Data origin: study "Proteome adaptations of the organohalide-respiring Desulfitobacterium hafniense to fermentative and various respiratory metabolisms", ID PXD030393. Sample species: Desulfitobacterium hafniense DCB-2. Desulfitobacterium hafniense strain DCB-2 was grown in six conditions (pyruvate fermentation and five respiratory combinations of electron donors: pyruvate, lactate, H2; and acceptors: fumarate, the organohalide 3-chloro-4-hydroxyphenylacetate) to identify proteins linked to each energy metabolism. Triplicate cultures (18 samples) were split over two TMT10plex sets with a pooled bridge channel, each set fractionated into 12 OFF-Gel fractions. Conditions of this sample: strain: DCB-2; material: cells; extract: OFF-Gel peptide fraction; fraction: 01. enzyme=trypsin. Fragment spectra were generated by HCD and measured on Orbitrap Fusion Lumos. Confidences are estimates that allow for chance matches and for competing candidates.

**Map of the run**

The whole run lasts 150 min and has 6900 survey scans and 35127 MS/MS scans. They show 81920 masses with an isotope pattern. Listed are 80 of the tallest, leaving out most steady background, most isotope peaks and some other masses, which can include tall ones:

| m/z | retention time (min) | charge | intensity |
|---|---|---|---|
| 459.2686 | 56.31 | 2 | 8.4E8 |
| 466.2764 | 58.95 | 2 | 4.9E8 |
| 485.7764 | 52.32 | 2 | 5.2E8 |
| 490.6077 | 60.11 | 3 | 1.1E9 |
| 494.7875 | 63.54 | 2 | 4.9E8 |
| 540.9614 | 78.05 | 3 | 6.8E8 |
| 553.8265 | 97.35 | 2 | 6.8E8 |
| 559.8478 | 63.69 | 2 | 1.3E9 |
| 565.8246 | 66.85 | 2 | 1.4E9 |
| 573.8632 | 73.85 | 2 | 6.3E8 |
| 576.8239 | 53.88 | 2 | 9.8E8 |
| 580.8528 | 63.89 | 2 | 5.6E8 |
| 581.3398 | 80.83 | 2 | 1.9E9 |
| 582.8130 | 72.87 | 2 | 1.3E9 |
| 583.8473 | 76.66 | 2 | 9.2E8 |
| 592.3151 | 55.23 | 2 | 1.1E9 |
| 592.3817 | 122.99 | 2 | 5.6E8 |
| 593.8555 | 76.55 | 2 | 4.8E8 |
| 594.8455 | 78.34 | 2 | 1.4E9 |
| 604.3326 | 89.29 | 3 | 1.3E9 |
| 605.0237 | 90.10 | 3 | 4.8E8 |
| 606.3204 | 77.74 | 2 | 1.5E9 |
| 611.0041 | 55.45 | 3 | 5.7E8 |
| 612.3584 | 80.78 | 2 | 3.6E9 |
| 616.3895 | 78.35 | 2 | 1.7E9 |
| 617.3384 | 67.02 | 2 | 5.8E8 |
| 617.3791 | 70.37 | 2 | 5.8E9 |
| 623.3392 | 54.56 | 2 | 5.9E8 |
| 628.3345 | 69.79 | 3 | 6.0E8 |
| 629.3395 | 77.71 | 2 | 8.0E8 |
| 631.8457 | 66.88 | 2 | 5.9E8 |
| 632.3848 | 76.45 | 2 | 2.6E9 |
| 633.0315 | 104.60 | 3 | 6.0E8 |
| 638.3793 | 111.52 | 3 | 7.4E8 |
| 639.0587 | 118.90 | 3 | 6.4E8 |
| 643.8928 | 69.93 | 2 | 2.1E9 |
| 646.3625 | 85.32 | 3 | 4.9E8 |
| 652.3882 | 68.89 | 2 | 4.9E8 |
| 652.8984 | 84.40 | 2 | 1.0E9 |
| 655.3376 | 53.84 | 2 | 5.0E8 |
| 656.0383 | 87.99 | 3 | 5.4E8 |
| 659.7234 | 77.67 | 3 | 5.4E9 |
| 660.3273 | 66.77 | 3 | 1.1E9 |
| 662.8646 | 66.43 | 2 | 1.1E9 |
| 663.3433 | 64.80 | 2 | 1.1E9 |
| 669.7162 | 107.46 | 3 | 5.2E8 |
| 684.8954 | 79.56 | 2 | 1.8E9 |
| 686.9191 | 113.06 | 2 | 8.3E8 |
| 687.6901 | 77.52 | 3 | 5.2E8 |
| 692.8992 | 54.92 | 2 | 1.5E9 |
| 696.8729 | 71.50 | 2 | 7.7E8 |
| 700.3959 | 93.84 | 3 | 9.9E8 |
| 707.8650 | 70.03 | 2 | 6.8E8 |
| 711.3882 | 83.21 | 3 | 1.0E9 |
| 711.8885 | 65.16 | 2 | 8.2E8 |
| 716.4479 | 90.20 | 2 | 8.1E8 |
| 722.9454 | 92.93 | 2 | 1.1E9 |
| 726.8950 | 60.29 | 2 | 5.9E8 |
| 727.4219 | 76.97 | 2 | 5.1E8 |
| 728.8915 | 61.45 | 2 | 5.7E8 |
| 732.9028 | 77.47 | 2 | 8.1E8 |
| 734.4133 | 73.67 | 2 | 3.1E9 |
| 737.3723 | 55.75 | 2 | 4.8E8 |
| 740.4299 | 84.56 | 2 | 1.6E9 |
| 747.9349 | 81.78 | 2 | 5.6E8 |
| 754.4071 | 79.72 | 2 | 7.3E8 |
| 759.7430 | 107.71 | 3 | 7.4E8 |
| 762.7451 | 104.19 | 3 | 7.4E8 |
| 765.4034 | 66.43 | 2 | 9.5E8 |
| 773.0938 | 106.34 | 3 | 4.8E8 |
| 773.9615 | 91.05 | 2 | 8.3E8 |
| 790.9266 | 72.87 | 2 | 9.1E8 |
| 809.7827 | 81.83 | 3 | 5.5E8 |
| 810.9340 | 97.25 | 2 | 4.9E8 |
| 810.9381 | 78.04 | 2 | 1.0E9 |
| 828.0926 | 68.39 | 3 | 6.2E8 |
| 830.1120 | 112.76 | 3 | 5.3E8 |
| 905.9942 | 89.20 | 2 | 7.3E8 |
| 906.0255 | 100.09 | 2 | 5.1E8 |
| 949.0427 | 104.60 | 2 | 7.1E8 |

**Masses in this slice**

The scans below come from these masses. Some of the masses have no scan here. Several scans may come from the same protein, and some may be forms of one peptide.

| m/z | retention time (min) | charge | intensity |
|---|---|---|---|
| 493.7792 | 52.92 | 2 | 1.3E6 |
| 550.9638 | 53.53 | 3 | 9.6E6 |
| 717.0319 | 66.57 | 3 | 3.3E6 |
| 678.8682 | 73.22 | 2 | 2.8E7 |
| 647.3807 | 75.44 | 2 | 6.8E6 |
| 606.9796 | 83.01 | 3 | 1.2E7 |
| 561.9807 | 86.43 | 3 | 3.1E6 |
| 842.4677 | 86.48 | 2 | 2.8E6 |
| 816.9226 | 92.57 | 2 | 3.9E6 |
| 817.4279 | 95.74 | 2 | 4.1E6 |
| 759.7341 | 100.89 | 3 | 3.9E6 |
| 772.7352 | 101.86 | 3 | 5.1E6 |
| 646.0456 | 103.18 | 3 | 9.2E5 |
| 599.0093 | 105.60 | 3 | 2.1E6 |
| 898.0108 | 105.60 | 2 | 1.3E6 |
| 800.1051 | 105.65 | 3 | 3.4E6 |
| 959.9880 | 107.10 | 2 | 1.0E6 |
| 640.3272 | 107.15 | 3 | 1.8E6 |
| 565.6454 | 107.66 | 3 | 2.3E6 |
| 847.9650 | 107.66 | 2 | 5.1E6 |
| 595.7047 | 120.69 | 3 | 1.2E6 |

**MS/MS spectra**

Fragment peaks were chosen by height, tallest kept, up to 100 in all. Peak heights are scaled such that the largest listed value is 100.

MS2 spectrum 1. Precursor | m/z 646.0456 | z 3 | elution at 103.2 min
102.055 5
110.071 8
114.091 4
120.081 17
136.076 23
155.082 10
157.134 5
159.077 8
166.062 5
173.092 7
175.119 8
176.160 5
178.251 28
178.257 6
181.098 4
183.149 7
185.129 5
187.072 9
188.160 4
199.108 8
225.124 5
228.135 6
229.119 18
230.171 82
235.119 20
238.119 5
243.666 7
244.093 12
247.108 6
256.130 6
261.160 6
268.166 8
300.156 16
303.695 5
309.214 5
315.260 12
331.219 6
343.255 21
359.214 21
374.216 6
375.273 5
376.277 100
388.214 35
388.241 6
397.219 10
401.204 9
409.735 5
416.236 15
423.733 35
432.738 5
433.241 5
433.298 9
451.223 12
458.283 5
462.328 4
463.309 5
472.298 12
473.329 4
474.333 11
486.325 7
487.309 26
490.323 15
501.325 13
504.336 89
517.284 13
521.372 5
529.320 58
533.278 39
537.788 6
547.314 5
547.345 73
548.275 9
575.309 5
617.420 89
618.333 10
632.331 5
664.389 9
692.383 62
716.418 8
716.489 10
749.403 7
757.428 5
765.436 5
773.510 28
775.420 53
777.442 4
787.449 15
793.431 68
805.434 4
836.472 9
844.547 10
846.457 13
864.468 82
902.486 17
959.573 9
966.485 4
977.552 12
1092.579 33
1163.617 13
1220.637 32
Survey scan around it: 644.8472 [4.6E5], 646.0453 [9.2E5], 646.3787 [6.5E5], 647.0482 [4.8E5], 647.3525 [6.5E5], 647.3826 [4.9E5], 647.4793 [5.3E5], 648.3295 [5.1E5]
First choice: [TMT6plex]-EGLYTALDAGVLQK[TMT6plex]
Conf.: 0.99
Close rivals: nothing close
Source protein: Polynucleotide adenylyltransferase region (Dhaf_3428, B8FPL4)
Marked peaks: 376.277 y1 +K[TMT6plex], 504.336 y2 +Q, 617.420 y3 +L, 309.214 y3 2+, 716.489 y4 +V, 773.510 y5 +G, 844.547 y6 +A, 959.573 y7 +D, 359.214 b1 +[TMT6plex]-E, 416.236 b2 +G, 529.320 b3 +L, 692.383 b4 +Y, 793.431 b5 +T, 864.468 b6 +A, 977.552 b7 +L, 1092.579 b8 +D, 1163.617 b9 +A, 1220.637 b10 +G, 486.325 y2-H2O, 487.309 y2-NH3, 775.420 b5-H2O, 846.457 b6-H2O, 331.219 a1, 388.241 a2, 501.325 a3, 664.389 a4, 765.436 a5, 836.472 a6, 155.082 int TA-H2O, 157.134 int AL-CO, 159.077 int DA-CO, 173.092 int TA, 185.129 int AL, 187.072 int DA, 228.135 int AGV, 229.119 int LD, 244.093 int DAG, 300.156 int ALD, 401.204 int TALD, 102.055 E immonium, 136.076 Y immonium, 230.171 intact tag

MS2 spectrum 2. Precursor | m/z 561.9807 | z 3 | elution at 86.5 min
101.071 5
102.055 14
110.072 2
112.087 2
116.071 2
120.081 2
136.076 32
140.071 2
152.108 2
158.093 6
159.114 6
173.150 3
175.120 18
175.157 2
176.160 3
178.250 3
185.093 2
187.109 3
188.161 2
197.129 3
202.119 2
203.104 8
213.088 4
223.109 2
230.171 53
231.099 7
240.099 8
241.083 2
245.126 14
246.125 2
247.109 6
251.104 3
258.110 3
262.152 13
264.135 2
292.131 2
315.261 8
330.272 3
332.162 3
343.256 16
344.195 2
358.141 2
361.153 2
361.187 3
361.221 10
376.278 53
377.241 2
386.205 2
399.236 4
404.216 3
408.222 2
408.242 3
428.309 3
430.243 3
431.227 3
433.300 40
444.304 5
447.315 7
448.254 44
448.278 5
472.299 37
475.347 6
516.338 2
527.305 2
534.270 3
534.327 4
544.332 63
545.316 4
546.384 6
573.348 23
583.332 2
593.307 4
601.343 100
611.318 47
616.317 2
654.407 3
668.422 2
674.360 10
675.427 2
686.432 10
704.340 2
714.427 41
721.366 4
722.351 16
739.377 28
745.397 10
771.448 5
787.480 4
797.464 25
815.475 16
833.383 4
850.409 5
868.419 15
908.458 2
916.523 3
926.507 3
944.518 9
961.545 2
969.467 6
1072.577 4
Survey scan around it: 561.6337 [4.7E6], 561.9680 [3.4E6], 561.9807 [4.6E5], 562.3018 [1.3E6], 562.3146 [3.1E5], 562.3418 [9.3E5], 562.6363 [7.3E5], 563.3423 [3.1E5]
First choice: [TMT6plex]-DSLEAYTEAVK[TMT6plex]
Conf.: 0.90
Close rivals: nothing close
Source protein: Polynucleotide adenylyltransferase region (Dhaf_3428, B8FPL4)
Marked peaks: 376.278 y1 +K[TMT6plex], 475.347 y2 +V, 546.384 y3 +A, 675.427 y4 +E, 545.316 b3 +[TMT6plex]-DSL, 674.360 b4 +E, 745.397 b5 +A, 908.458 b6 +Y, 527.305 b3-H2O, 102.055 E immonium, 136.076 Y immonium, 230.171 intact tag
Likely co-fragmented peptide: [TMT6plex]-IEELTEQYSVSR, charge 3, m/z 561.63; its peaks: 175.120 y1, 262.152 y2, 361.221 y3, 448.254 y4, 472.299 b2, 601.343 b3, 611.318 y5, 714.427 b4, 739.377 y6, 815.475 b5, 868.419 y7, 944.518 b6, 969.467 y8, 1072.577 b7

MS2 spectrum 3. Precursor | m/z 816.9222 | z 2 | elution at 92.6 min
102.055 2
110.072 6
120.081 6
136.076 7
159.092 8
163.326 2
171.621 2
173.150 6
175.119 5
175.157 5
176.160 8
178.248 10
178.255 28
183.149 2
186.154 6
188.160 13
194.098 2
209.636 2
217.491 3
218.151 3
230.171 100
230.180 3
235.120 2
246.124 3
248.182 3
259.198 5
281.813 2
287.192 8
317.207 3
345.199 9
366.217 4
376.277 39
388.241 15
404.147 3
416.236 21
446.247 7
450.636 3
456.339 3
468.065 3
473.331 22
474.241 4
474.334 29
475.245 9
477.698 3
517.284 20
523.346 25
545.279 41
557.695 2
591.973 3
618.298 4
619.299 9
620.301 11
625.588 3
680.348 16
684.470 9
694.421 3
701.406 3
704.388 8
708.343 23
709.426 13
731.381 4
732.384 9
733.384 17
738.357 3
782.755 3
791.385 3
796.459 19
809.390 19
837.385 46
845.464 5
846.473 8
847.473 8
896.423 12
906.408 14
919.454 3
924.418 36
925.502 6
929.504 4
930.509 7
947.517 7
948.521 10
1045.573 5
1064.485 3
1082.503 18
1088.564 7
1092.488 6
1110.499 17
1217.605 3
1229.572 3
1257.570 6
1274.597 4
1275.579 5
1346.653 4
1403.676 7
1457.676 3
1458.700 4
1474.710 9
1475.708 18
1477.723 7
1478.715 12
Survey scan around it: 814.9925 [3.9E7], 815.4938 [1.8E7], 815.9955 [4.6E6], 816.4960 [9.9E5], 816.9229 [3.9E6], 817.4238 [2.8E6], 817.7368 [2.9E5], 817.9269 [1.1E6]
First choice: [TMT6plex]-GEEYESWFK[TMT6plex]
Conf.: 0.99
Close rivals: nothing close
Source protein: Gamma-glutamyltransferase (Dhaf_3867, B8FS95)
Marked peaks: 376.277 y1 +K[TMT6plex], 523.346 y2 +F, 709.426 y3 +W, 796.459 y4 +S, 925.502 y5 +E, 1088.564 y6 +Y, 1217.605 y7 +E, 1346.653 y8 +E, 287.192 b1 +[TMT6plex]-G, 416.236 b2 +E, 545.279 b3 +E, 708.343 b4 +Y, 837.385 b5 +E, 924.418 b6 +S, 1110.499 b7 +W, 1257.570 b8 +F, 906.408 b6-H2O, 1092.488 b7-H2O, 259.198 a1, 388.241 a2, 517.284 a3, 680.348 a4, 809.390 a5, 896.423 a6, 1082.503 a7, 1229.572 a8, 102.055 E immonium, 120.081 F immonium, 136.076 Y immonium, 159.092 W immonium, 230.171 intact tag

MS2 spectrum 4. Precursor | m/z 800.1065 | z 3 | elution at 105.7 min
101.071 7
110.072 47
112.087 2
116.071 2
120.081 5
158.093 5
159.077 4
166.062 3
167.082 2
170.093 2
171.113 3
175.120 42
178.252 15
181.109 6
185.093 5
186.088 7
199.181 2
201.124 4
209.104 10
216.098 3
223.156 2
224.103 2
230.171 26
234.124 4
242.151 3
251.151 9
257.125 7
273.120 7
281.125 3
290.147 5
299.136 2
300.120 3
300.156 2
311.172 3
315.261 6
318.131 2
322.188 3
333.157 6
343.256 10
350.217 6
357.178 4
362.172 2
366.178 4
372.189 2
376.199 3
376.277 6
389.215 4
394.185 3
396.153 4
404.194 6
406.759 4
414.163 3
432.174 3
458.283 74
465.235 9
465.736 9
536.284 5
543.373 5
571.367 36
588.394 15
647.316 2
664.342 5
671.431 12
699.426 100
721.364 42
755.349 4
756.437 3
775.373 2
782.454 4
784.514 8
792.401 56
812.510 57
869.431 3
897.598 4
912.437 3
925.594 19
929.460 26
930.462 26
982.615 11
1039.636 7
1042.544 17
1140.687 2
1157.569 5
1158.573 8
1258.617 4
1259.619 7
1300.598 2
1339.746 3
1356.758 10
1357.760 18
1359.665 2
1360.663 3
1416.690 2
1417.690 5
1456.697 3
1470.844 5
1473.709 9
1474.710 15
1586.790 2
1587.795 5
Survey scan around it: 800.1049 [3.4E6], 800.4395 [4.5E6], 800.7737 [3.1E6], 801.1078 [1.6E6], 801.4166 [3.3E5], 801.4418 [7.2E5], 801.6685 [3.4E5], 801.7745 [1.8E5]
First choice: [TMT6plex]-LDIQLLGGTTDLHAGQFVDR
Conf.: 0.99
Close rivals: nothing close
Source protein: N(6)-L-threonylcarbamoyladenine synthase (Dhaf_3503, B8FQ60)
Marked peaks: 175.120 y1 +R, 290.147 y2 +D, 389.215 y3 +V, 536.284 y4 +F, 664.342 y5 +Q, 721.364 y6 +G, 792.401 y7 +A, 929.460 y8 +H, 465.235 y8 2+, 1042.544 y9 +L, 1157.569 y10 +D, 1258.617 y11 +T, 1359.665 y12 +T, 1416.690 y13 +G, 1473.709 y14 +G, 1586.790 y15 +L, 343.256 b1 +[TMT6plex]-L, 458.283 b2 +D, 571.367 b3 +I, 699.426 b4 +Q, 812.510 b5 +L, 925.594 b6 +L, 982.615 b7 +G, 1039.636 b8 +G, 1140.687 b9 +T, 1356.758 b11 +TD, 158.093 y1-NH3, 273.120 y2-NH3, 372.189 y3-NH3, 647.316 y5-NH3, 775.373 y7-NH3, 912.437 y8-NH3, 1456.697 y14-NH3, 315.261 a1, 543.373 a3, 671.431 a4, 784.514 a5, 897.598 a6, 159.077 int GT, 171.113 int LG, 181.109 int HA-CO, 186.088 int GQ, 209.104 int HA, 216.098 int GGT, 223.156 int LH-CO, 242.151 int IQ, 251.151 int LH, 257.125 int AGQ, 300.120 int TTD-H2O, 318.131 int TTD, 322.188 int LHA, 333.157 int GQF, 357.178 int DIQ, 362.172 int FVD, 366.178 int DLH, 394.185 int HAGQ, 404.194 int AGQF, 101.071 Q immonium, 110.072 H immonium, 112.087 R-NH3 immonium, 120.081 F immonium, 230.171 intact tag, 465.736 y8 2+ iso1, 930.462 y8 iso1, 1360.663 y12 iso1, 1474.710 y14 iso1

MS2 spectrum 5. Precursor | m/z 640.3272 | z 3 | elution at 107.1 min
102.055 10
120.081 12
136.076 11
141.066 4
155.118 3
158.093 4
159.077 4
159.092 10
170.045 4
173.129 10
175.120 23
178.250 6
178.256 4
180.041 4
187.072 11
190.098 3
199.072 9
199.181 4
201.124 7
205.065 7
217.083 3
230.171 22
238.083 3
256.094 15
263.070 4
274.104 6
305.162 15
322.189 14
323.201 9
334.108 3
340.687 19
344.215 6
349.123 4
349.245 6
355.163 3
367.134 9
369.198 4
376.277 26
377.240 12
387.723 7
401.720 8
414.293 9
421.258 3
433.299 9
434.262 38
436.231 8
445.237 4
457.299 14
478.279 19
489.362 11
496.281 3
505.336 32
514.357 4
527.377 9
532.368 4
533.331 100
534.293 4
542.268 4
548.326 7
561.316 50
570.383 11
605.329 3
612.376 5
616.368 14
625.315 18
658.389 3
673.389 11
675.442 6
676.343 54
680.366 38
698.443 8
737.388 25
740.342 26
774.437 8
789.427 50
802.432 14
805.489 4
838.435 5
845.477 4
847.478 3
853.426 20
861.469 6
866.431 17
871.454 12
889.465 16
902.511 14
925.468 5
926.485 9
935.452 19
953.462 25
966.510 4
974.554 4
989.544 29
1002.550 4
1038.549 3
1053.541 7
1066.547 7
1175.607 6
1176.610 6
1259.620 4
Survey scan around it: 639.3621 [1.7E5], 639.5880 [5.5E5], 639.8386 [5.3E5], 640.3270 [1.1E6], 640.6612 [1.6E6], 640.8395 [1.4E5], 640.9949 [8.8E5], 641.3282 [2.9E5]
First choice: [TMT6plex]-FGVM[Oxidation]GESLLDM[Oxidation]GVFR
Conf.: 0.99
Close rivals: nothing close
Source protein: Polynucleotide adenylyltransferase region (Dhaf_3428, B8FPL4)
Marked peaks: 175.120 y1 +R, 322.189 y2 +F, 421.258 y3 +V, 478.279 y4 +G, 625.315 y5 +M[Oxidation], 740.342 y6 +D, 853.426 y7 +L, 966.510 y8 +L, 1053.541 y9 +S, 377.240 b1 +[TMT6plex]-F, 434.262 b2 +G, 533.331 b3 +V, 680.366 b4 +M[Oxidation], 737.388 b5 +G, 866.431 b6 +E, 953.462 b7 +S, 1066.547 b8 +L, 158.093 y1-NH3, 305.162 y2-NH3, 561.316 y5-CH4SO, 676.343 y6-CH4SO, 789.427 y7-CH4SO, 902.511 y8-CH4SO, 989.544 y9-CH4SO, 1175.607 y11-CH4SO, 616.368 b4-CH4SO, 673.389 b5-CH4SO, 802.432 b6-CH4SO, 889.465 b7-CH4SO, 935.452 b7-H2O, 1002.550 b8-CH4SO, 349.245 a1, 505.336 a3, 838.435 a6, 925.468 a7, 1038.549 a8, 159.077 int GE-CO, 173.129 int SL-CO, 187.072 int GE, 199.072 int ES-H2O, 201.124 int SL, 205.065 int M[Oxidation]G, 217.083 int ES, 256.094 int GES-H2O, 263.070 int DM[Oxidation], 274.104 int GES, 334.108 int M[Oxidation]GE, 102.055 E immonium, 120.081 F immonium, 230.171 intact tag, 1176.610 y11-CH4SO iso1

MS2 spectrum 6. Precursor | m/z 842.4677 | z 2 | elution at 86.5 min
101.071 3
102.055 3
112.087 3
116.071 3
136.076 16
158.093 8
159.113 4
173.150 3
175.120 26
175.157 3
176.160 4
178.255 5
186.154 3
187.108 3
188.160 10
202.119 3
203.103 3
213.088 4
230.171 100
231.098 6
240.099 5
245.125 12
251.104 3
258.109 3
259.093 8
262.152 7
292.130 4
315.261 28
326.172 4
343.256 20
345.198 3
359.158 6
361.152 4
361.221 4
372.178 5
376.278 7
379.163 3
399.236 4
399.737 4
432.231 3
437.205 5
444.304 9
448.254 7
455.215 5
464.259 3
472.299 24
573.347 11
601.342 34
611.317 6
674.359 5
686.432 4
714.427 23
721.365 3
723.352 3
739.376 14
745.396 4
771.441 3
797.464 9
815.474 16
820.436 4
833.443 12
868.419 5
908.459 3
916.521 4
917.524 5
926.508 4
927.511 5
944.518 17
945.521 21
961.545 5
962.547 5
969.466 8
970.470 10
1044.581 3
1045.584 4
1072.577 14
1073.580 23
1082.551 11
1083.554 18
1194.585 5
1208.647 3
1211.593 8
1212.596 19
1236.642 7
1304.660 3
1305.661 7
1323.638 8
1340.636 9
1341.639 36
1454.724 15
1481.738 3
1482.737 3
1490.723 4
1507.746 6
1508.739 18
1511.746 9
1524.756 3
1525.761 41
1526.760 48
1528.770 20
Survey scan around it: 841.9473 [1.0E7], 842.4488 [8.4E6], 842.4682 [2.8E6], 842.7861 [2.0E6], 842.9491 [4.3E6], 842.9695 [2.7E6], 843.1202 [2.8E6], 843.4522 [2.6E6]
Same neutral mass as scan 2, in a different charge state and at about the same time. The peaks in common include scan 2's b4, b5, b6 and y1.
First choice: [TMT6plex]-DSLEAYTEAVK[TMT6plex]
Conf.: 0.90
Close rivals: nothing close
Source protein: Polynucleotide adenylyltransferase region (Dhaf_3428, B8FPL4)
Marked peaks: 376.278 y1 +K[TMT6plex], 345.198 b1 +[TMT6plex]-D, 432.231 b2 +S, 674.359 b4 +LE, 745.396 b5 +A, 908.459 b6 +Y, 102.055 E immonium, 136.076 Y immonium, 230.171 intact tag
Likely co-fragmented peptide: [TMT6plex]-IEELTEQYSVSR, charge 2, m/z 841.95; its peaks: 175.120 y1, 262.152 y2, 361.221 y3, 448.254 y4, 472.299 b2, 601.342 b3, 611.317 y5, 714.427 b4, 739.376 y6, 815.474 b5, 868.419 y7, 944.518 b6, 969.466 y8, 1072.577 b7, 1082.551 y9, 1211.593 y10, 1340.636 y11

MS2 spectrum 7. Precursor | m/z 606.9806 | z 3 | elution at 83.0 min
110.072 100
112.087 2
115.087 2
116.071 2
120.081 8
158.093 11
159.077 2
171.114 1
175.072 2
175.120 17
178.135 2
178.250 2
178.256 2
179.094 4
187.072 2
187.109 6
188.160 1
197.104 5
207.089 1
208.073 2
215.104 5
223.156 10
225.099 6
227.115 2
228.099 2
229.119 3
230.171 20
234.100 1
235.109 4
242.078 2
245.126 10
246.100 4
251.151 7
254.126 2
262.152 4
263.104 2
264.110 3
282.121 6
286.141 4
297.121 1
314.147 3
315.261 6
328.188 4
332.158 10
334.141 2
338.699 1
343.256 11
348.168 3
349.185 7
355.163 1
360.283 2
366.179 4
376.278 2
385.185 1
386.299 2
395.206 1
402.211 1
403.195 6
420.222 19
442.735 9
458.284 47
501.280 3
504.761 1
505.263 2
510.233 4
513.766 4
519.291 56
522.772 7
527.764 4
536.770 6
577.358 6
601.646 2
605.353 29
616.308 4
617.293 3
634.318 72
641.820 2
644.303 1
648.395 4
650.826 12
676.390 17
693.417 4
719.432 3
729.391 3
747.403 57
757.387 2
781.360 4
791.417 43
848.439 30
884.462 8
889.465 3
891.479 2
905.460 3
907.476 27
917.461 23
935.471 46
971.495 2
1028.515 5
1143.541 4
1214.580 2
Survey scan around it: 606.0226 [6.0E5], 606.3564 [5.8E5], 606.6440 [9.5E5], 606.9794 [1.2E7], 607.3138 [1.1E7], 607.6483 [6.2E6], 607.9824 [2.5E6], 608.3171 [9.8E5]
First choice: [TMT6plex]-LDFADGSHLDVASSR
Conf.: 0.99
Close rivals: nothing close
Source protein: Polynucleotide adenylyltransferase region (Dhaf_3428, B8FPL4)
Marked peaks: 175.120 y1 +R, 262.152 y2 +S, 349.185 y3 +S, 420.222 y4 +A, 519.291 y5 +V, 634.318 y6 +D, 747.403 y7 +L, 884.462 y8 +H, 442.735 y8 2+, 971.495 y9 +S, 1028.515 y10 +G, 1143.541 y11 +D, 1214.580 y12 +A, 343.256 b1 +[TMT6plex]-L, 458.284 b2 +D, 605.353 b3 +F, 676.390 b4 +A, 791.417 b5 +D, 848.439 b6 +G, 935.471 b7 +S, 536.770 b8 2+ +H, 650.826 b10 2+ +LD, 158.093 y1-NH3, 245.126 y2-NH3, 332.158 y3-NH3, 402.211 y4-H2O, 403.195 y4-NH3, 501.280 y5-H2O, 616.308 y6-H2O, 617.293 y6-NH3, 729.391 y7-H2O, 917.461 b7-H2O, 527.764 b8-H2O 2+, 641.820 b10-H2O 2+, 315.261 a1, 577.358 a3, 648.395 a4, 907.476 a7, 159.077 int AS, 171.114 int VA, 175.072 int SS, 187.072 int AD, 187.109 int DV-CO, 197.104 int SH-CO, 207.089 int SH-H2O, 215.104 int DV, 223.156 int HL-CO, 225.099 int SH, 229.119 int LD, 235.109 int DF-CO, 251.151 int HL, 263.104 int DF, 264.110 int GSH-H2O, 282.121 int GSH, 286.141 int DVA, 328.188 int LDV, 334.141 int DFA, 366.179 int HLD, 395.206 int GSHL, 110.072 H immonium, 112.087 R-NH3 immonium, 120.081 F immonium, 230.171 intact tag

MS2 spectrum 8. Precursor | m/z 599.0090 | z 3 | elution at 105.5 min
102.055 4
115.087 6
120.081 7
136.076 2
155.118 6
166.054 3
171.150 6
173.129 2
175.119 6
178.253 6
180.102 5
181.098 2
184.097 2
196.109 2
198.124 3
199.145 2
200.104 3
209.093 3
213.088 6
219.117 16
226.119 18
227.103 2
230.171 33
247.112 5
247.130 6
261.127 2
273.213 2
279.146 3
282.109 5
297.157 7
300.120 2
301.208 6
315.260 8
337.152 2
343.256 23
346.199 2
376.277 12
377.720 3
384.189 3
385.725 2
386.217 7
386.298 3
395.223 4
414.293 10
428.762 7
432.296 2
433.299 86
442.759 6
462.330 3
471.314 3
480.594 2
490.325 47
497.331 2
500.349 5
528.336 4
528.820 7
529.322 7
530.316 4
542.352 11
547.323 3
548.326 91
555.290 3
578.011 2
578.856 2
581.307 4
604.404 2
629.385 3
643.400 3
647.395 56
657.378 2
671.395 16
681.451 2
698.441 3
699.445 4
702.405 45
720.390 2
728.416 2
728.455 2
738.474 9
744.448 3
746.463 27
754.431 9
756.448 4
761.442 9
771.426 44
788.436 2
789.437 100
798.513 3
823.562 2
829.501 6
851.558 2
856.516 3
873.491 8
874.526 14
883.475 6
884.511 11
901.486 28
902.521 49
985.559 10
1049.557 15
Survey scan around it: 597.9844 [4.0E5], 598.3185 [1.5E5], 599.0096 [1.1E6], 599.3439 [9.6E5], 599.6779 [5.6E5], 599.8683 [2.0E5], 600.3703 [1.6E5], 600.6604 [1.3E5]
First choice: [TMT6plex]-IFPDSLM[Oxidation]VVDGK[TMT6plex]
Conf.: 0.99
Close rivals: nothing close
Source protein: Polynucleotide adenylyltransferase region (Dhaf_3428, B8FPL4)
Marked peaks: 376.277 y1 +K[TMT6plex], 433.299 y2 +G, 548.326 y3 +D, 647.395 y4 +V, 746.463 y5 +V, 343.256 b1 +[TMT6plex]-I, 490.325 b2 +F, 702.405 b4 +PD, 789.437 b5 +S, 902.521 b6 +L, 1049.557 b7 +M[Oxidation], 530.316 y3-H2O, 629.385 y4-H2O, 728.455 y5-H2O, 829.501 y6-CH4SO, 771.426 b5-H2O, 884.511 b6-H2O, 985.559 b7-CH4SO, 315.260 a1, 462.330 a2, 761.442 a5, 874.526 a6, 171.150 int VV-CO, 199.145 int VV, 213.088 int PD, 219.117 int M[Oxidation]V-CO, 247.112 int M[Oxidation]V, 261.127 int LM[Oxidation], 282.109 int PDS-H2O, 300.120 int PDS, 120.081 F immonium, 230.171 intact tag

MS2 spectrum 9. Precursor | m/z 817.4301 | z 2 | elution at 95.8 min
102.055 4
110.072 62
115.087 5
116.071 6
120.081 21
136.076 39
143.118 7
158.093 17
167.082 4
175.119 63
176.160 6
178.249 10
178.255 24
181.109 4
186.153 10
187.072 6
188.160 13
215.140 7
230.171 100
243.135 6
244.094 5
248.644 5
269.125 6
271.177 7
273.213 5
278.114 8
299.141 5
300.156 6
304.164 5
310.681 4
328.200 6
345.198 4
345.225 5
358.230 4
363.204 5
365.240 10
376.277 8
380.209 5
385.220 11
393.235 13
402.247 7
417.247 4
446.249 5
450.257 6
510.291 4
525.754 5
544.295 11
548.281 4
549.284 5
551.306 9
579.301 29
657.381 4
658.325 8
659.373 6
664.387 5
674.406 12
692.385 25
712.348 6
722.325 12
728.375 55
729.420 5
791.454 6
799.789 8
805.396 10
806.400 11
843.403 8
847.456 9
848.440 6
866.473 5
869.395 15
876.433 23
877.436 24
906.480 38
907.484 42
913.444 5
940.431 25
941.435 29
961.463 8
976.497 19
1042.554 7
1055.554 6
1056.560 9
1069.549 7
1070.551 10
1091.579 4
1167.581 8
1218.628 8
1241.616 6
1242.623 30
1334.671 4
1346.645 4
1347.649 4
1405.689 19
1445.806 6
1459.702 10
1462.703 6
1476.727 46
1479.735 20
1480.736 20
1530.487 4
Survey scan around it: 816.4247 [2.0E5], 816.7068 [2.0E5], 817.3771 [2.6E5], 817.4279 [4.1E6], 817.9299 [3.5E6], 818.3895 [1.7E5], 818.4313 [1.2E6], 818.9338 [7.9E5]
First choice: [TMT6plex]-YGELVDYYGGLR
Conf.: 0.99
Close rivals: nothing close
Source protein: Polynucleotide adenylyltransferase region (Dhaf_3428, B8FPL4)
Marked peaks: 175.119 y1 +R, 345.225 y3 +GL, 402.247 y4 +G, 728.375 y6 +YY, 843.403 y7 +D, 1055.554 y9 +LV, 1241.616 y11 +GE, 393.235 b1 +[TMT6plex]-Y, 450.257 b2 +G, 579.301 b3 +E, 692.385 b4 +L, 791.454 b5 +V, 906.480 b6 +D, 1069.549 b7 +Y, 1346.645 b10 +YGG, 158.093 y1-NH3, 271.177 y2-NH3, 328.200 y3-NH3, 385.220 y4-NH3, 548.281 y5-NH3, 1167.581 y10-NH3, 365.240 a1, 551.306 a3, 664.387 a4, 278.114 int YGG, 300.156 int GEL, 102.055 E immonium, 136.076 Y immonium, 230.171 intact tag, 907.484 b6 iso1, 1347.649 b10 iso1

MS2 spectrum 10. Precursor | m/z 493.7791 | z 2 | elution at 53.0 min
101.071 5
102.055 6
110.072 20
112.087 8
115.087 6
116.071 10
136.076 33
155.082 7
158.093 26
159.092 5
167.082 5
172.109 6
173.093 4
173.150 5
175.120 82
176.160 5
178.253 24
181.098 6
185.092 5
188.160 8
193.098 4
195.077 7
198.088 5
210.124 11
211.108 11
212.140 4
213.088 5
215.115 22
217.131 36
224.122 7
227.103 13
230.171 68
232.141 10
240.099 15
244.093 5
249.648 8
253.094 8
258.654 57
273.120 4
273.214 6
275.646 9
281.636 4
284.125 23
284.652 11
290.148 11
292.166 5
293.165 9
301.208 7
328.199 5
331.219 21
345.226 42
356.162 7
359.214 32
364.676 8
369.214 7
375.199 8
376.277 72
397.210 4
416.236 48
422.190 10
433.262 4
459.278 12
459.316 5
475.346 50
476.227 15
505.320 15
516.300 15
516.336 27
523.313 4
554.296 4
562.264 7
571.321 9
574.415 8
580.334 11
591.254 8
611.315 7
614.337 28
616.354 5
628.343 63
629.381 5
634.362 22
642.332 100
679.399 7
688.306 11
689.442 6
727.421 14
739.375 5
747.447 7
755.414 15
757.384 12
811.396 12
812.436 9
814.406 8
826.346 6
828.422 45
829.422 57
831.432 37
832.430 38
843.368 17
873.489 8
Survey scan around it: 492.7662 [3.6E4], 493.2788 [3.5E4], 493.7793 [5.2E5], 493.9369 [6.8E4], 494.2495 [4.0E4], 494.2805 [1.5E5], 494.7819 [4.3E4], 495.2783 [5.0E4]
First choice: [TMT6plex]-EGPEIGR
Conf.: 0.98
Close rivals: nothing close
Source protein: Polynucleotide adenylyltransferase region (Dhaf_3428, B8FPL4)
Marked peaks: 175.120 y1 +R, 232.141 y2 +G, 345.226 y3 +I, 571.321 y5 +PE, 628.343 y6 +G, 359.214 b1 +[TMT6plex]-E, 416.236 b2 +G, 642.332 b4 +PE, 755.414 b5 +I, 812.436 b6 +G, 158.093 y1-NH3, 215.115 y2-NH3, 328.199 y3-NH3, 554.296 y5-NH3, 611.315 y6-NH3, 331.219 a1, 614.337 a4, 727.421 a5, 284.125 int GPE, 397.210 int GPEI, 102.055 E immonium, 112.087 R-NH3 immonium, 230.171 intact tag

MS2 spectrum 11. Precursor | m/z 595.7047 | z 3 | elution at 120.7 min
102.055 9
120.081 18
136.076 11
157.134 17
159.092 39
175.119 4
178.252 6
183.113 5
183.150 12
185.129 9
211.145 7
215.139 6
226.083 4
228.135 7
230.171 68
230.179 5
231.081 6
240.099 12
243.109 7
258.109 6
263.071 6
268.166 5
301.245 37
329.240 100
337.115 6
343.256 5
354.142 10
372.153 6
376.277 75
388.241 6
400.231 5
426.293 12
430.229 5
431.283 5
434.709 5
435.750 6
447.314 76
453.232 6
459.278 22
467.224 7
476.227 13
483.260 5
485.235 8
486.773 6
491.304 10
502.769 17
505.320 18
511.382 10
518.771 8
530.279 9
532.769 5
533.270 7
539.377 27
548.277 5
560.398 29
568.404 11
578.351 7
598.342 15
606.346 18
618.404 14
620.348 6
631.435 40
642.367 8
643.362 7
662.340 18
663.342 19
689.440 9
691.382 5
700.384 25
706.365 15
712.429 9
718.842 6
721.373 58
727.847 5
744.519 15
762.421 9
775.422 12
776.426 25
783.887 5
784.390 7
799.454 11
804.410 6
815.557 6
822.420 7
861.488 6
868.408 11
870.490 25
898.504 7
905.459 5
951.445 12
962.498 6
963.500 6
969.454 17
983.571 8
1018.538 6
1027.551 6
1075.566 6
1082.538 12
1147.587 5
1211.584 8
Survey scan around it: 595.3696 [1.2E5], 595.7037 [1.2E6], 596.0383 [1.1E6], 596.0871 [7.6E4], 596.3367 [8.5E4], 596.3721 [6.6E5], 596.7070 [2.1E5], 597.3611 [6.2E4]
First choice: [TMT6plex]-DNAIGVALLALEK[TMT6plex]
Conf.: 0.99
Close rivals: nothing close
Source protein: N(6)-L-threonylcarbamoyladenine synthase (Dhaf_3503, B8FQ60)
Marked peaks: 376.277 y1 +K[TMT6plex], 505.320 y2 +E, 618.404 y3 +L, 689.440 y4 +A, 530.279 b3 +[TMT6plex]-DNA, 643.362 b4 +I, 700.384 b5 +G, 799.454 b6 +V, 870.490 b7 +A, 983.571 b8 +L, 102.055 E immonium, 230.171 intact tag

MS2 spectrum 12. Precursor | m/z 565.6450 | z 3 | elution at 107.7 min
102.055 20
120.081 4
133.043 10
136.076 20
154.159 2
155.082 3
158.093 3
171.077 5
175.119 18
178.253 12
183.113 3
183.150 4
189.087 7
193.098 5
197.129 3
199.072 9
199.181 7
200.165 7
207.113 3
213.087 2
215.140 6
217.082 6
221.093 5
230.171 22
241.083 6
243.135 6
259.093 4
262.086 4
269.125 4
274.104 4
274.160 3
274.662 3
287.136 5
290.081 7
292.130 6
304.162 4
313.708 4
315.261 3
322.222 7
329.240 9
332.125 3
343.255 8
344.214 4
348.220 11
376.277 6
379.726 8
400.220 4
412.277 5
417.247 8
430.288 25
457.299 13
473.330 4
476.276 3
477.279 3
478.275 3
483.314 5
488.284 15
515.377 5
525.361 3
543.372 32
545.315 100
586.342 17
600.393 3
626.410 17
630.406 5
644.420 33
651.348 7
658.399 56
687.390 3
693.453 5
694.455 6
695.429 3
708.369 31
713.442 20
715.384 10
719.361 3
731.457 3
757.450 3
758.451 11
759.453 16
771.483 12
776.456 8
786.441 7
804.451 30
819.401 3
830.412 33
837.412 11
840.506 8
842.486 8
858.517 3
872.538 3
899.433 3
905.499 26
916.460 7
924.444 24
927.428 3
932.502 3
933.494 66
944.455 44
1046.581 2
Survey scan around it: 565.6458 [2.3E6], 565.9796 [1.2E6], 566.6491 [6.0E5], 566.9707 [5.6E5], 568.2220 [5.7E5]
First choice: [TMT6plex]-ISDLLSEGYALER
Conf.: 0.99
Close rivals: nothing close
Source protein: Gamma-glutamyltransferase (Dhaf_3867, B8FS95)
Marked peaks: 175.119 y1 +R, 304.162 y2 +E, 417.247 y3 +L, 488.284 y4 +A, 651.348 y5 +Y, 708.369 y6 +G, 837.412 y7 +E, 924.444 y8 +S, 343.255 b1 +[TMT6plex]-I, 430.288 b2 +S, 545.315 b3 +D, 658.399 b4 +L, 771.483 b5 +L, 858.517 b6 +S, 158.093 y1-NH3, 287.136 y2-NH3, 400.220 y3-NH3, 819.401 y7-H2O, 412.277 b2-H2O, 840.506 b6-H2O, 315.261 a1, 630.406 a4, 274.104 int SEG, 292.130 int GYA, 102.055 E immonium, 136.076 Y immonium, 230.171 intact tag

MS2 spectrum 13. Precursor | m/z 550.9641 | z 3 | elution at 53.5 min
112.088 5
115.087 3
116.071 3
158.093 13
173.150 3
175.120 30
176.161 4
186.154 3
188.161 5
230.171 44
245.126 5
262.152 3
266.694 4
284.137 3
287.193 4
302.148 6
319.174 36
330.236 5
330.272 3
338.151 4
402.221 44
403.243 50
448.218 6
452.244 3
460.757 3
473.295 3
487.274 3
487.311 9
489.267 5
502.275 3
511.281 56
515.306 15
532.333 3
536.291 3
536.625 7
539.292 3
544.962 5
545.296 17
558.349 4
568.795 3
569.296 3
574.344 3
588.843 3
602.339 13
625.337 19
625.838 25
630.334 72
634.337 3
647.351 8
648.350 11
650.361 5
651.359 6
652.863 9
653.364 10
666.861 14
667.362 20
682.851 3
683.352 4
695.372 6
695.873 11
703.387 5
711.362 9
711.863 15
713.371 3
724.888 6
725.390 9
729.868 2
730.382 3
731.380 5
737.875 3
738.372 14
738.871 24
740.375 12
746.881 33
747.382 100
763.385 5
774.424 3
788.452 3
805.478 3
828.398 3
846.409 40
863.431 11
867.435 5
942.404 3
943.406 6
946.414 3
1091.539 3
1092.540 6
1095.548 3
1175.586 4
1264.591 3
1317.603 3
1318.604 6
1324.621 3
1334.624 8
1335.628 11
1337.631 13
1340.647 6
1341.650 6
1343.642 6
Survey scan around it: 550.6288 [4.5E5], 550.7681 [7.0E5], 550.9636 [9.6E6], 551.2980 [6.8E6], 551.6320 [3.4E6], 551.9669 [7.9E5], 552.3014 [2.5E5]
First choice: [TMT6plex]-GDLDTDK[TMT6plex]EGSR
Conf.: 0.99
Close rivals: nothing close
Source protein: SAF domain protein (Dhaf_3274, B8G2E2)
Marked peaks: 175.120 y1 +R, 262.152 y2 +S, 319.174 y3 +G, 448.218 y4 +E, 805.478 y5 +K[TMT6plex], 403.243 y5 2+, 460.757 y6 2+ +D, 511.281 y7 2+ +T, 568.795 y8 2+ +D, 625.337 y9 2+ +L, 682.851 y10 2+ +D, 287.193 b1 +[TMT6plex]-G, 402.221 b2 +D, 515.306 b3 +L, 630.334 b4 +D, 731.380 b5 +T, 846.409 b6 +D, 602.339 b7 2+ +K[TMT6plex], 666.861 b8 2+ +E, 695.372 b9 2+ +G, 158.093 y1-NH3, 245.126 y2-NH3, 302.148 y3-NH3, 788.452 y5-NH3, 452.244 y6-NH3 2+, 502.275 y7-H2O 2+, 713.371 b5-H2O, 828.398 b6-H2O, 487.311 a3, 703.387 a5, 544.962 precursor-H2O 3+, 473.295 int DK[TMT6plex], 574.344 int TDK[TMT6plex], 112.088 R-NH3 immonium, 230.171 intact tag, 569.296 y8 2+ iso1, 625.838 y9 2+ iso1, 667.362 b8 2+ iso1, 683.352 y10 2+ iso1

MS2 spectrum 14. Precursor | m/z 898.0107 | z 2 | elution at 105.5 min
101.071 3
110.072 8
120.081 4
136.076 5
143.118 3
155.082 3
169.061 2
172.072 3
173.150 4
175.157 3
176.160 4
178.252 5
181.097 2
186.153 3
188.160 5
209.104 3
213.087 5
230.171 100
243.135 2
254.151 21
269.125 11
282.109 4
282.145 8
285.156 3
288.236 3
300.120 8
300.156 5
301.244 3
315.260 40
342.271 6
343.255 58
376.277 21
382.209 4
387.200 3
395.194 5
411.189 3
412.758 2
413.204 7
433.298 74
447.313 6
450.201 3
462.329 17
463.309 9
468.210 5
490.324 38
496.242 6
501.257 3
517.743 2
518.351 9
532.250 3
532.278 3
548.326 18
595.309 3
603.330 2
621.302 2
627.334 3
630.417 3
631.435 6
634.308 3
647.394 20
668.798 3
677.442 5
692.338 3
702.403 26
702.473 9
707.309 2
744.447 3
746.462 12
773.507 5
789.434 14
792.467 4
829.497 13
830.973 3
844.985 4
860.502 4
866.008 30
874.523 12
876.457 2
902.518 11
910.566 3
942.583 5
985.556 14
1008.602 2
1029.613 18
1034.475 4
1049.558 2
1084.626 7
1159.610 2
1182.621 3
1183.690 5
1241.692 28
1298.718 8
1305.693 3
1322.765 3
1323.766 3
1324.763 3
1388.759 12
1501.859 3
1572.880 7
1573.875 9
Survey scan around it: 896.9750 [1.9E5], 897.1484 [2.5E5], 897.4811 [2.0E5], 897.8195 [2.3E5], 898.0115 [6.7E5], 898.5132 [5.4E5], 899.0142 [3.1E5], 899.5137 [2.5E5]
Same neutral mass as scan 8, at another charge and at about the same time. The peaks in common include that scan's b5, b6, b7, y1, y2, y3, y4 and y5.
First choice: [TMT6plex]-IFPDSLM[Oxidation]VVDGK[TMT6plex]
Conf.: 0.99
Close rivals: nothing close
Source protein: Polynucleotide adenylyltransferase region (Dhaf_3428, B8FPL4)
Marked peaks: 376.277 y1 +K[TMT6plex], 433.298 y2 +G, 548.326 y3 +D, 647.394 y4 +V, 746.462 y5 +V, 1305.693 y10, 343.255 b1 +[TMT6plex]-I, 490.324 b2 +F, 702.403 b4 +PD, 789.434 b5 +S, 902.518 b6 +L, 1049.558 b7 +M[Oxidation], 829.497 y6-CH4SO, 942.583 y7-CH4SO, 1029.613 y8-CH4SO, 1241.692 y10-CH4SO, 1388.759 y11-CH4SO, 985.556 b7-CH4SO, 1084.626 b8-CH4SO, 1183.690 b9-CH4SO, 1298.718 b10-CH4SO, 315.260 a1, 462.329 a2, 874.523 a6, 866.008 precursor-CH4SO 2+, 282.109 int PDS-H2O, 300.120 int PDS, 413.204 int PDSL, 120.081 F immonium, 230.171 intact tag

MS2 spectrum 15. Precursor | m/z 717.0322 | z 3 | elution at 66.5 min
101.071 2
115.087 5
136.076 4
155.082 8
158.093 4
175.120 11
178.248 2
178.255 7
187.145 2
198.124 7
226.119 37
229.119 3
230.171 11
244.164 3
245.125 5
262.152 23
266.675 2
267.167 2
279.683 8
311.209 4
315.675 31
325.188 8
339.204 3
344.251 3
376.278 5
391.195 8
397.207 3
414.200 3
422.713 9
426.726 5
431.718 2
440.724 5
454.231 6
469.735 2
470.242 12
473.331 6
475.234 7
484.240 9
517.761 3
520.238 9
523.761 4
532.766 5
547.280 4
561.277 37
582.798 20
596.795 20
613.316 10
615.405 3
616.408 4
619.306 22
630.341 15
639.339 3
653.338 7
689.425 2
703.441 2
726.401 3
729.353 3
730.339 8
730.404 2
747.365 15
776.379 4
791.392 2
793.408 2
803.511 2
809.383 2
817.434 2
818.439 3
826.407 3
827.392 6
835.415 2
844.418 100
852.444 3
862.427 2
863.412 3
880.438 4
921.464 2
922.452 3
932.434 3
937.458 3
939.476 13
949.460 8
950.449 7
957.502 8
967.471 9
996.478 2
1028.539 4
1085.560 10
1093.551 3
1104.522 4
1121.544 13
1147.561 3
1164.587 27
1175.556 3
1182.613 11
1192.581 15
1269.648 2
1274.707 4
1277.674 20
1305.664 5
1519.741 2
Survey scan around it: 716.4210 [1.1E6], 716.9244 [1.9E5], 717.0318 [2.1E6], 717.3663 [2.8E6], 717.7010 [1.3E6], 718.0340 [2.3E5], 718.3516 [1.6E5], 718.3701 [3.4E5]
First choice: [TMT6plex]-REDYSSPGALPQVEESR
Conf.: 0.99
Close rivals: nothing close
Source protein: Polynucleotide adenylyltransferase region (Dhaf_3428, B8FPL4)
Marked peaks: 175.120 y1 +R, 262.152 y2 +S, 391.195 y3 +E, 520.238 y4 +E, 619.306 y5 +V, 747.365 y6 +Q, 844.418 y7 +P, 422.713 y7 2+, 957.502 y8 +L, 1028.539 y9 +A, 1085.560 y10 +G, 1182.613 y11 +P, 1269.648 y12 +S, 1519.741 y14 +YS, 630.341 b3 +[TMT6plex]-RED, 315.675 b3 2+, 793.408 b4 +Y, 397.207 b4 2+, 880.438 b5 +S, 440.724 b5 2+, 967.471 b6 +S, 484.240 b6 2+, 532.766 b7 2+ +P, 1121.544 b8 +G, 561.277 b8 2+, 1192.581 b9 +A, 596.795 b9 2+, 1305.664 b10 +L, 653.338 b10 2+, 158.093 y1-NH3, 245.125 y2-NH3, 729.353 y6-H2O, 730.339 y6-NH3, 826.407 y7-H2O, 827.392 y7-NH3, 414.200 y7-NH3 2+, 809.383 y15-NH3 2+, 613.316 b3-NH3, 776.379 b4-NH3, 862.427 b5-H2O, 863.412 b5-NH3, 431.718 b5-H2O 2+, 949.460 b6-H2O, 950.449 b6-NH3, 475.234 b6-H2O 2+, 523.761 b7-H2O 2+, 1104.522 b8-NH3, 1175.556 b9-NH3, 852.444 a5, 939.476 a6, 1093.551 a8, 1164.587 a9, 1277.674 a10, 155.082 int PG, 198.124 int PQ-CO, 226.119 int PQ, 229.119 int VE, 325.188 int PQV, 339.204 int LPQ, 454.231 int PQVE, 101.071 Q immonium, 136.076 Y immonium, 230.171 intact tag

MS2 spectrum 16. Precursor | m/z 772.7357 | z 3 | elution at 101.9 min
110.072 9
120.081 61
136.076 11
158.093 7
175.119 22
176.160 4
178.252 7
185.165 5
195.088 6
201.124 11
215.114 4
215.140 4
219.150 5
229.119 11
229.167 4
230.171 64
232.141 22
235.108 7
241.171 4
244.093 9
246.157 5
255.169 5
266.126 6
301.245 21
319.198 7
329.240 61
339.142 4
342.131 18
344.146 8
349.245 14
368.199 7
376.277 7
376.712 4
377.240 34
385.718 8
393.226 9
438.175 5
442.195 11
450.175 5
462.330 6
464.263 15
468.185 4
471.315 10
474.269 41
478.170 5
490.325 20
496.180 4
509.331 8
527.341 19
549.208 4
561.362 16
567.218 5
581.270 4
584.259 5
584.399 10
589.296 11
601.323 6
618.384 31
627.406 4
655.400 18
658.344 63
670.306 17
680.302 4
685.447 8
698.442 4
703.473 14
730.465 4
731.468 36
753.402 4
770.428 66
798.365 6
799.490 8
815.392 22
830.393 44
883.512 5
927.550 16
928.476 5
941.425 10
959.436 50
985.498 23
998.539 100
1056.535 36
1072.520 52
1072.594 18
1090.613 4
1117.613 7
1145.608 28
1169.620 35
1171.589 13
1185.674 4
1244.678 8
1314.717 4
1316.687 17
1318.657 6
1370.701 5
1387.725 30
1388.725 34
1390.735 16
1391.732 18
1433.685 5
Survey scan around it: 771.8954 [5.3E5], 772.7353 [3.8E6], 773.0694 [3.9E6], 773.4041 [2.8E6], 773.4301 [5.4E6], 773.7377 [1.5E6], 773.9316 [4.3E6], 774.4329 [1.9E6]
First choice: [TMT6plex]-VPTQDLDFVIEGDGHAFAR
Conf.: 0.99
Close rivals: nothing close
Source protein: Polynucleotide adenylyltransferase region (Dhaf_3428, B8FPL4)
Marked peaks: 175.119 y1 +R, 246.157 y2 +A, 393.226 y3 +F, 464.263 y4 +A, 601.323 y5 +H, 658.344 y6 +G, 830.393 y8 +GD, 959.436 y9 +E, 1072.520 y10 +I, 1171.589 y11 +V, 1318.657 y12 +F, 1433.685 y13 +D, 329.240 b1 +[TMT6plex]-V, 527.341 b3 +PT, 655.400 b4 +Q, 770.428 b5 +D, 883.512 b6 +L, 998.539 b7 +D, 1145.608 b8 +F, 1244.678 b9 +V, 158.093 y1-NH3, 941.425 y9-H2O, 509.331 b3-H2O, 753.402 b5-NH3, 301.245 a1, 627.406 a4, 1117.613 a8, 195.088 int GH, 201.124 int DL-CO, 229.119 int DL, 244.093 int QD, 266.126 int GHA, 344.146 int DLD, 442.195 int PTQD, 670.306 int PTQDLD, 110.072 H immonium, 120.081 F immonium, 230.171 intact tag

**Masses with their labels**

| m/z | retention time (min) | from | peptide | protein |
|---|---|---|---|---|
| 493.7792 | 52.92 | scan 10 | [TMT6plex]-EGPEIGR | Polynucleotide adenylyltransferase region (B8FPL4) |
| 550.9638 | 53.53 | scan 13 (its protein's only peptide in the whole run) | [TMT6plex]-GDLDTDK[TMT6plex]EGSR | SAF domain protein (B8G2E2) (rests on one peptide) |
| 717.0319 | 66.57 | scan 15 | [TMT6plex]-REDYSSPGALPQVEESR | Polynucleotide adenylyltransferase region (B8FPL4) |
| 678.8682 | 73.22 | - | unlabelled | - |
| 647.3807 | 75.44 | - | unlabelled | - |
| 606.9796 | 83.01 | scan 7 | [TMT6plex]-LDFADGSHLDVASSR | Polynucleotide adenylyltransferase region (B8FPL4) |
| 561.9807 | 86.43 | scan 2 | [TMT6plex]-DSLEAYTEAVK[TMT6plex] | Polynucleotide adenylyltransferase region (B8FPL4) |
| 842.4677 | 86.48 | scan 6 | [TMT6plex]-DSLEAYTEAVK[TMT6plex] | Polynucleotide adenylyltransferase region (B8FPL4) |
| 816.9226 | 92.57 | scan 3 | [TMT6plex]-GEEYESWFK[TMT6plex] | Gamma-glutamyltransferase (B8FS95) |
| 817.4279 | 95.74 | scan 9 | [TMT6plex]-YGELVDYYGGLR | Polynucleotide adenylyltransferase region (B8FPL4) |
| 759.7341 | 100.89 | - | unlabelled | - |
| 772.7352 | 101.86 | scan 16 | [TMT6plex]-VPTQDLDFVIEGDGHAFAR | Polynucleotide adenylyltransferase region (B8FPL4) |
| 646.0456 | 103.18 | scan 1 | [TMT6plex]-EGLYTALDAGVLQK[TMT6plex] | Polynucleotide adenylyltransferase region (B8FPL4) |
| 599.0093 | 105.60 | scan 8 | [TMT6plex]-IFPDSLM[Oxidation]VVDGK[TMT6plex] | Polynucleotide adenylyltransferase region (B8FPL4) |
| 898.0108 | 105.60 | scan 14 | [TMT6plex]-IFPDSLM[Oxidation]VVDGK[TMT6plex] | Polynucleotide adenylyltransferase region (B8FPL4) |
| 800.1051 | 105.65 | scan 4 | [TMT6plex]-LDIQLLGGTTDLHAGQFVDR | N(6)-L-threonylcarbamoyladenine synthase (B8FQ60) |
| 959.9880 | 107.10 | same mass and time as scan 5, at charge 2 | [TMT6plex]-FGVM[Oxidation]GESLLDM[Oxidation]GVFR | Polynucleotide adenylyltransferase region (B8FPL4) |
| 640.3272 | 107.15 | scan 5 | [TMT6plex]-FGVM[Oxidation]GESLLDM[Oxidation]GVFR | Polynucleotide adenylyltransferase region (B8FPL4) |
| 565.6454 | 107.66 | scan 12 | [TMT6plex]-ISDLLSEGYALER | Gamma-glutamyltransferase (B8FS95) |
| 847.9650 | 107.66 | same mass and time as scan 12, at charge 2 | [TMT6plex]-ISDLLSEGYALER | Gamma-glutamyltransferase (B8FS95) |
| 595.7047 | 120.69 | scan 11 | [TMT6plex]-DNAIGVALLALEK[TMT6plex] | N(6)-L-threonylcarbamoyladenine synthase (B8FQ60) |

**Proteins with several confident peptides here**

- Scans 1, 2, 5, 6, 7, 8, 9, 10, 14, 15 and 16: 9 peptides of Polynucleotide adenylyltransferase region (Dhaf_3428, B8FPL4). These scans cover residues 24-35, 488-506, 528-559, 583-594, 636-649, 668-682, 795-805 and 823-829 of its 873 residues.
- Scans 3 and 12: 2 peptides of Gamma-glutamyltransferase (Dhaf_3867, B8FS95). These scans cover residues 173-181 and 322-334 of its 535 residues.
- Scans 4 and 11: 2 peptides of N(6)-L-threonylcarbamoyladenine synthase (Dhaf_3503, B8FQ60). These scans cover residues 155-174 and 299-311 of its 317 residues.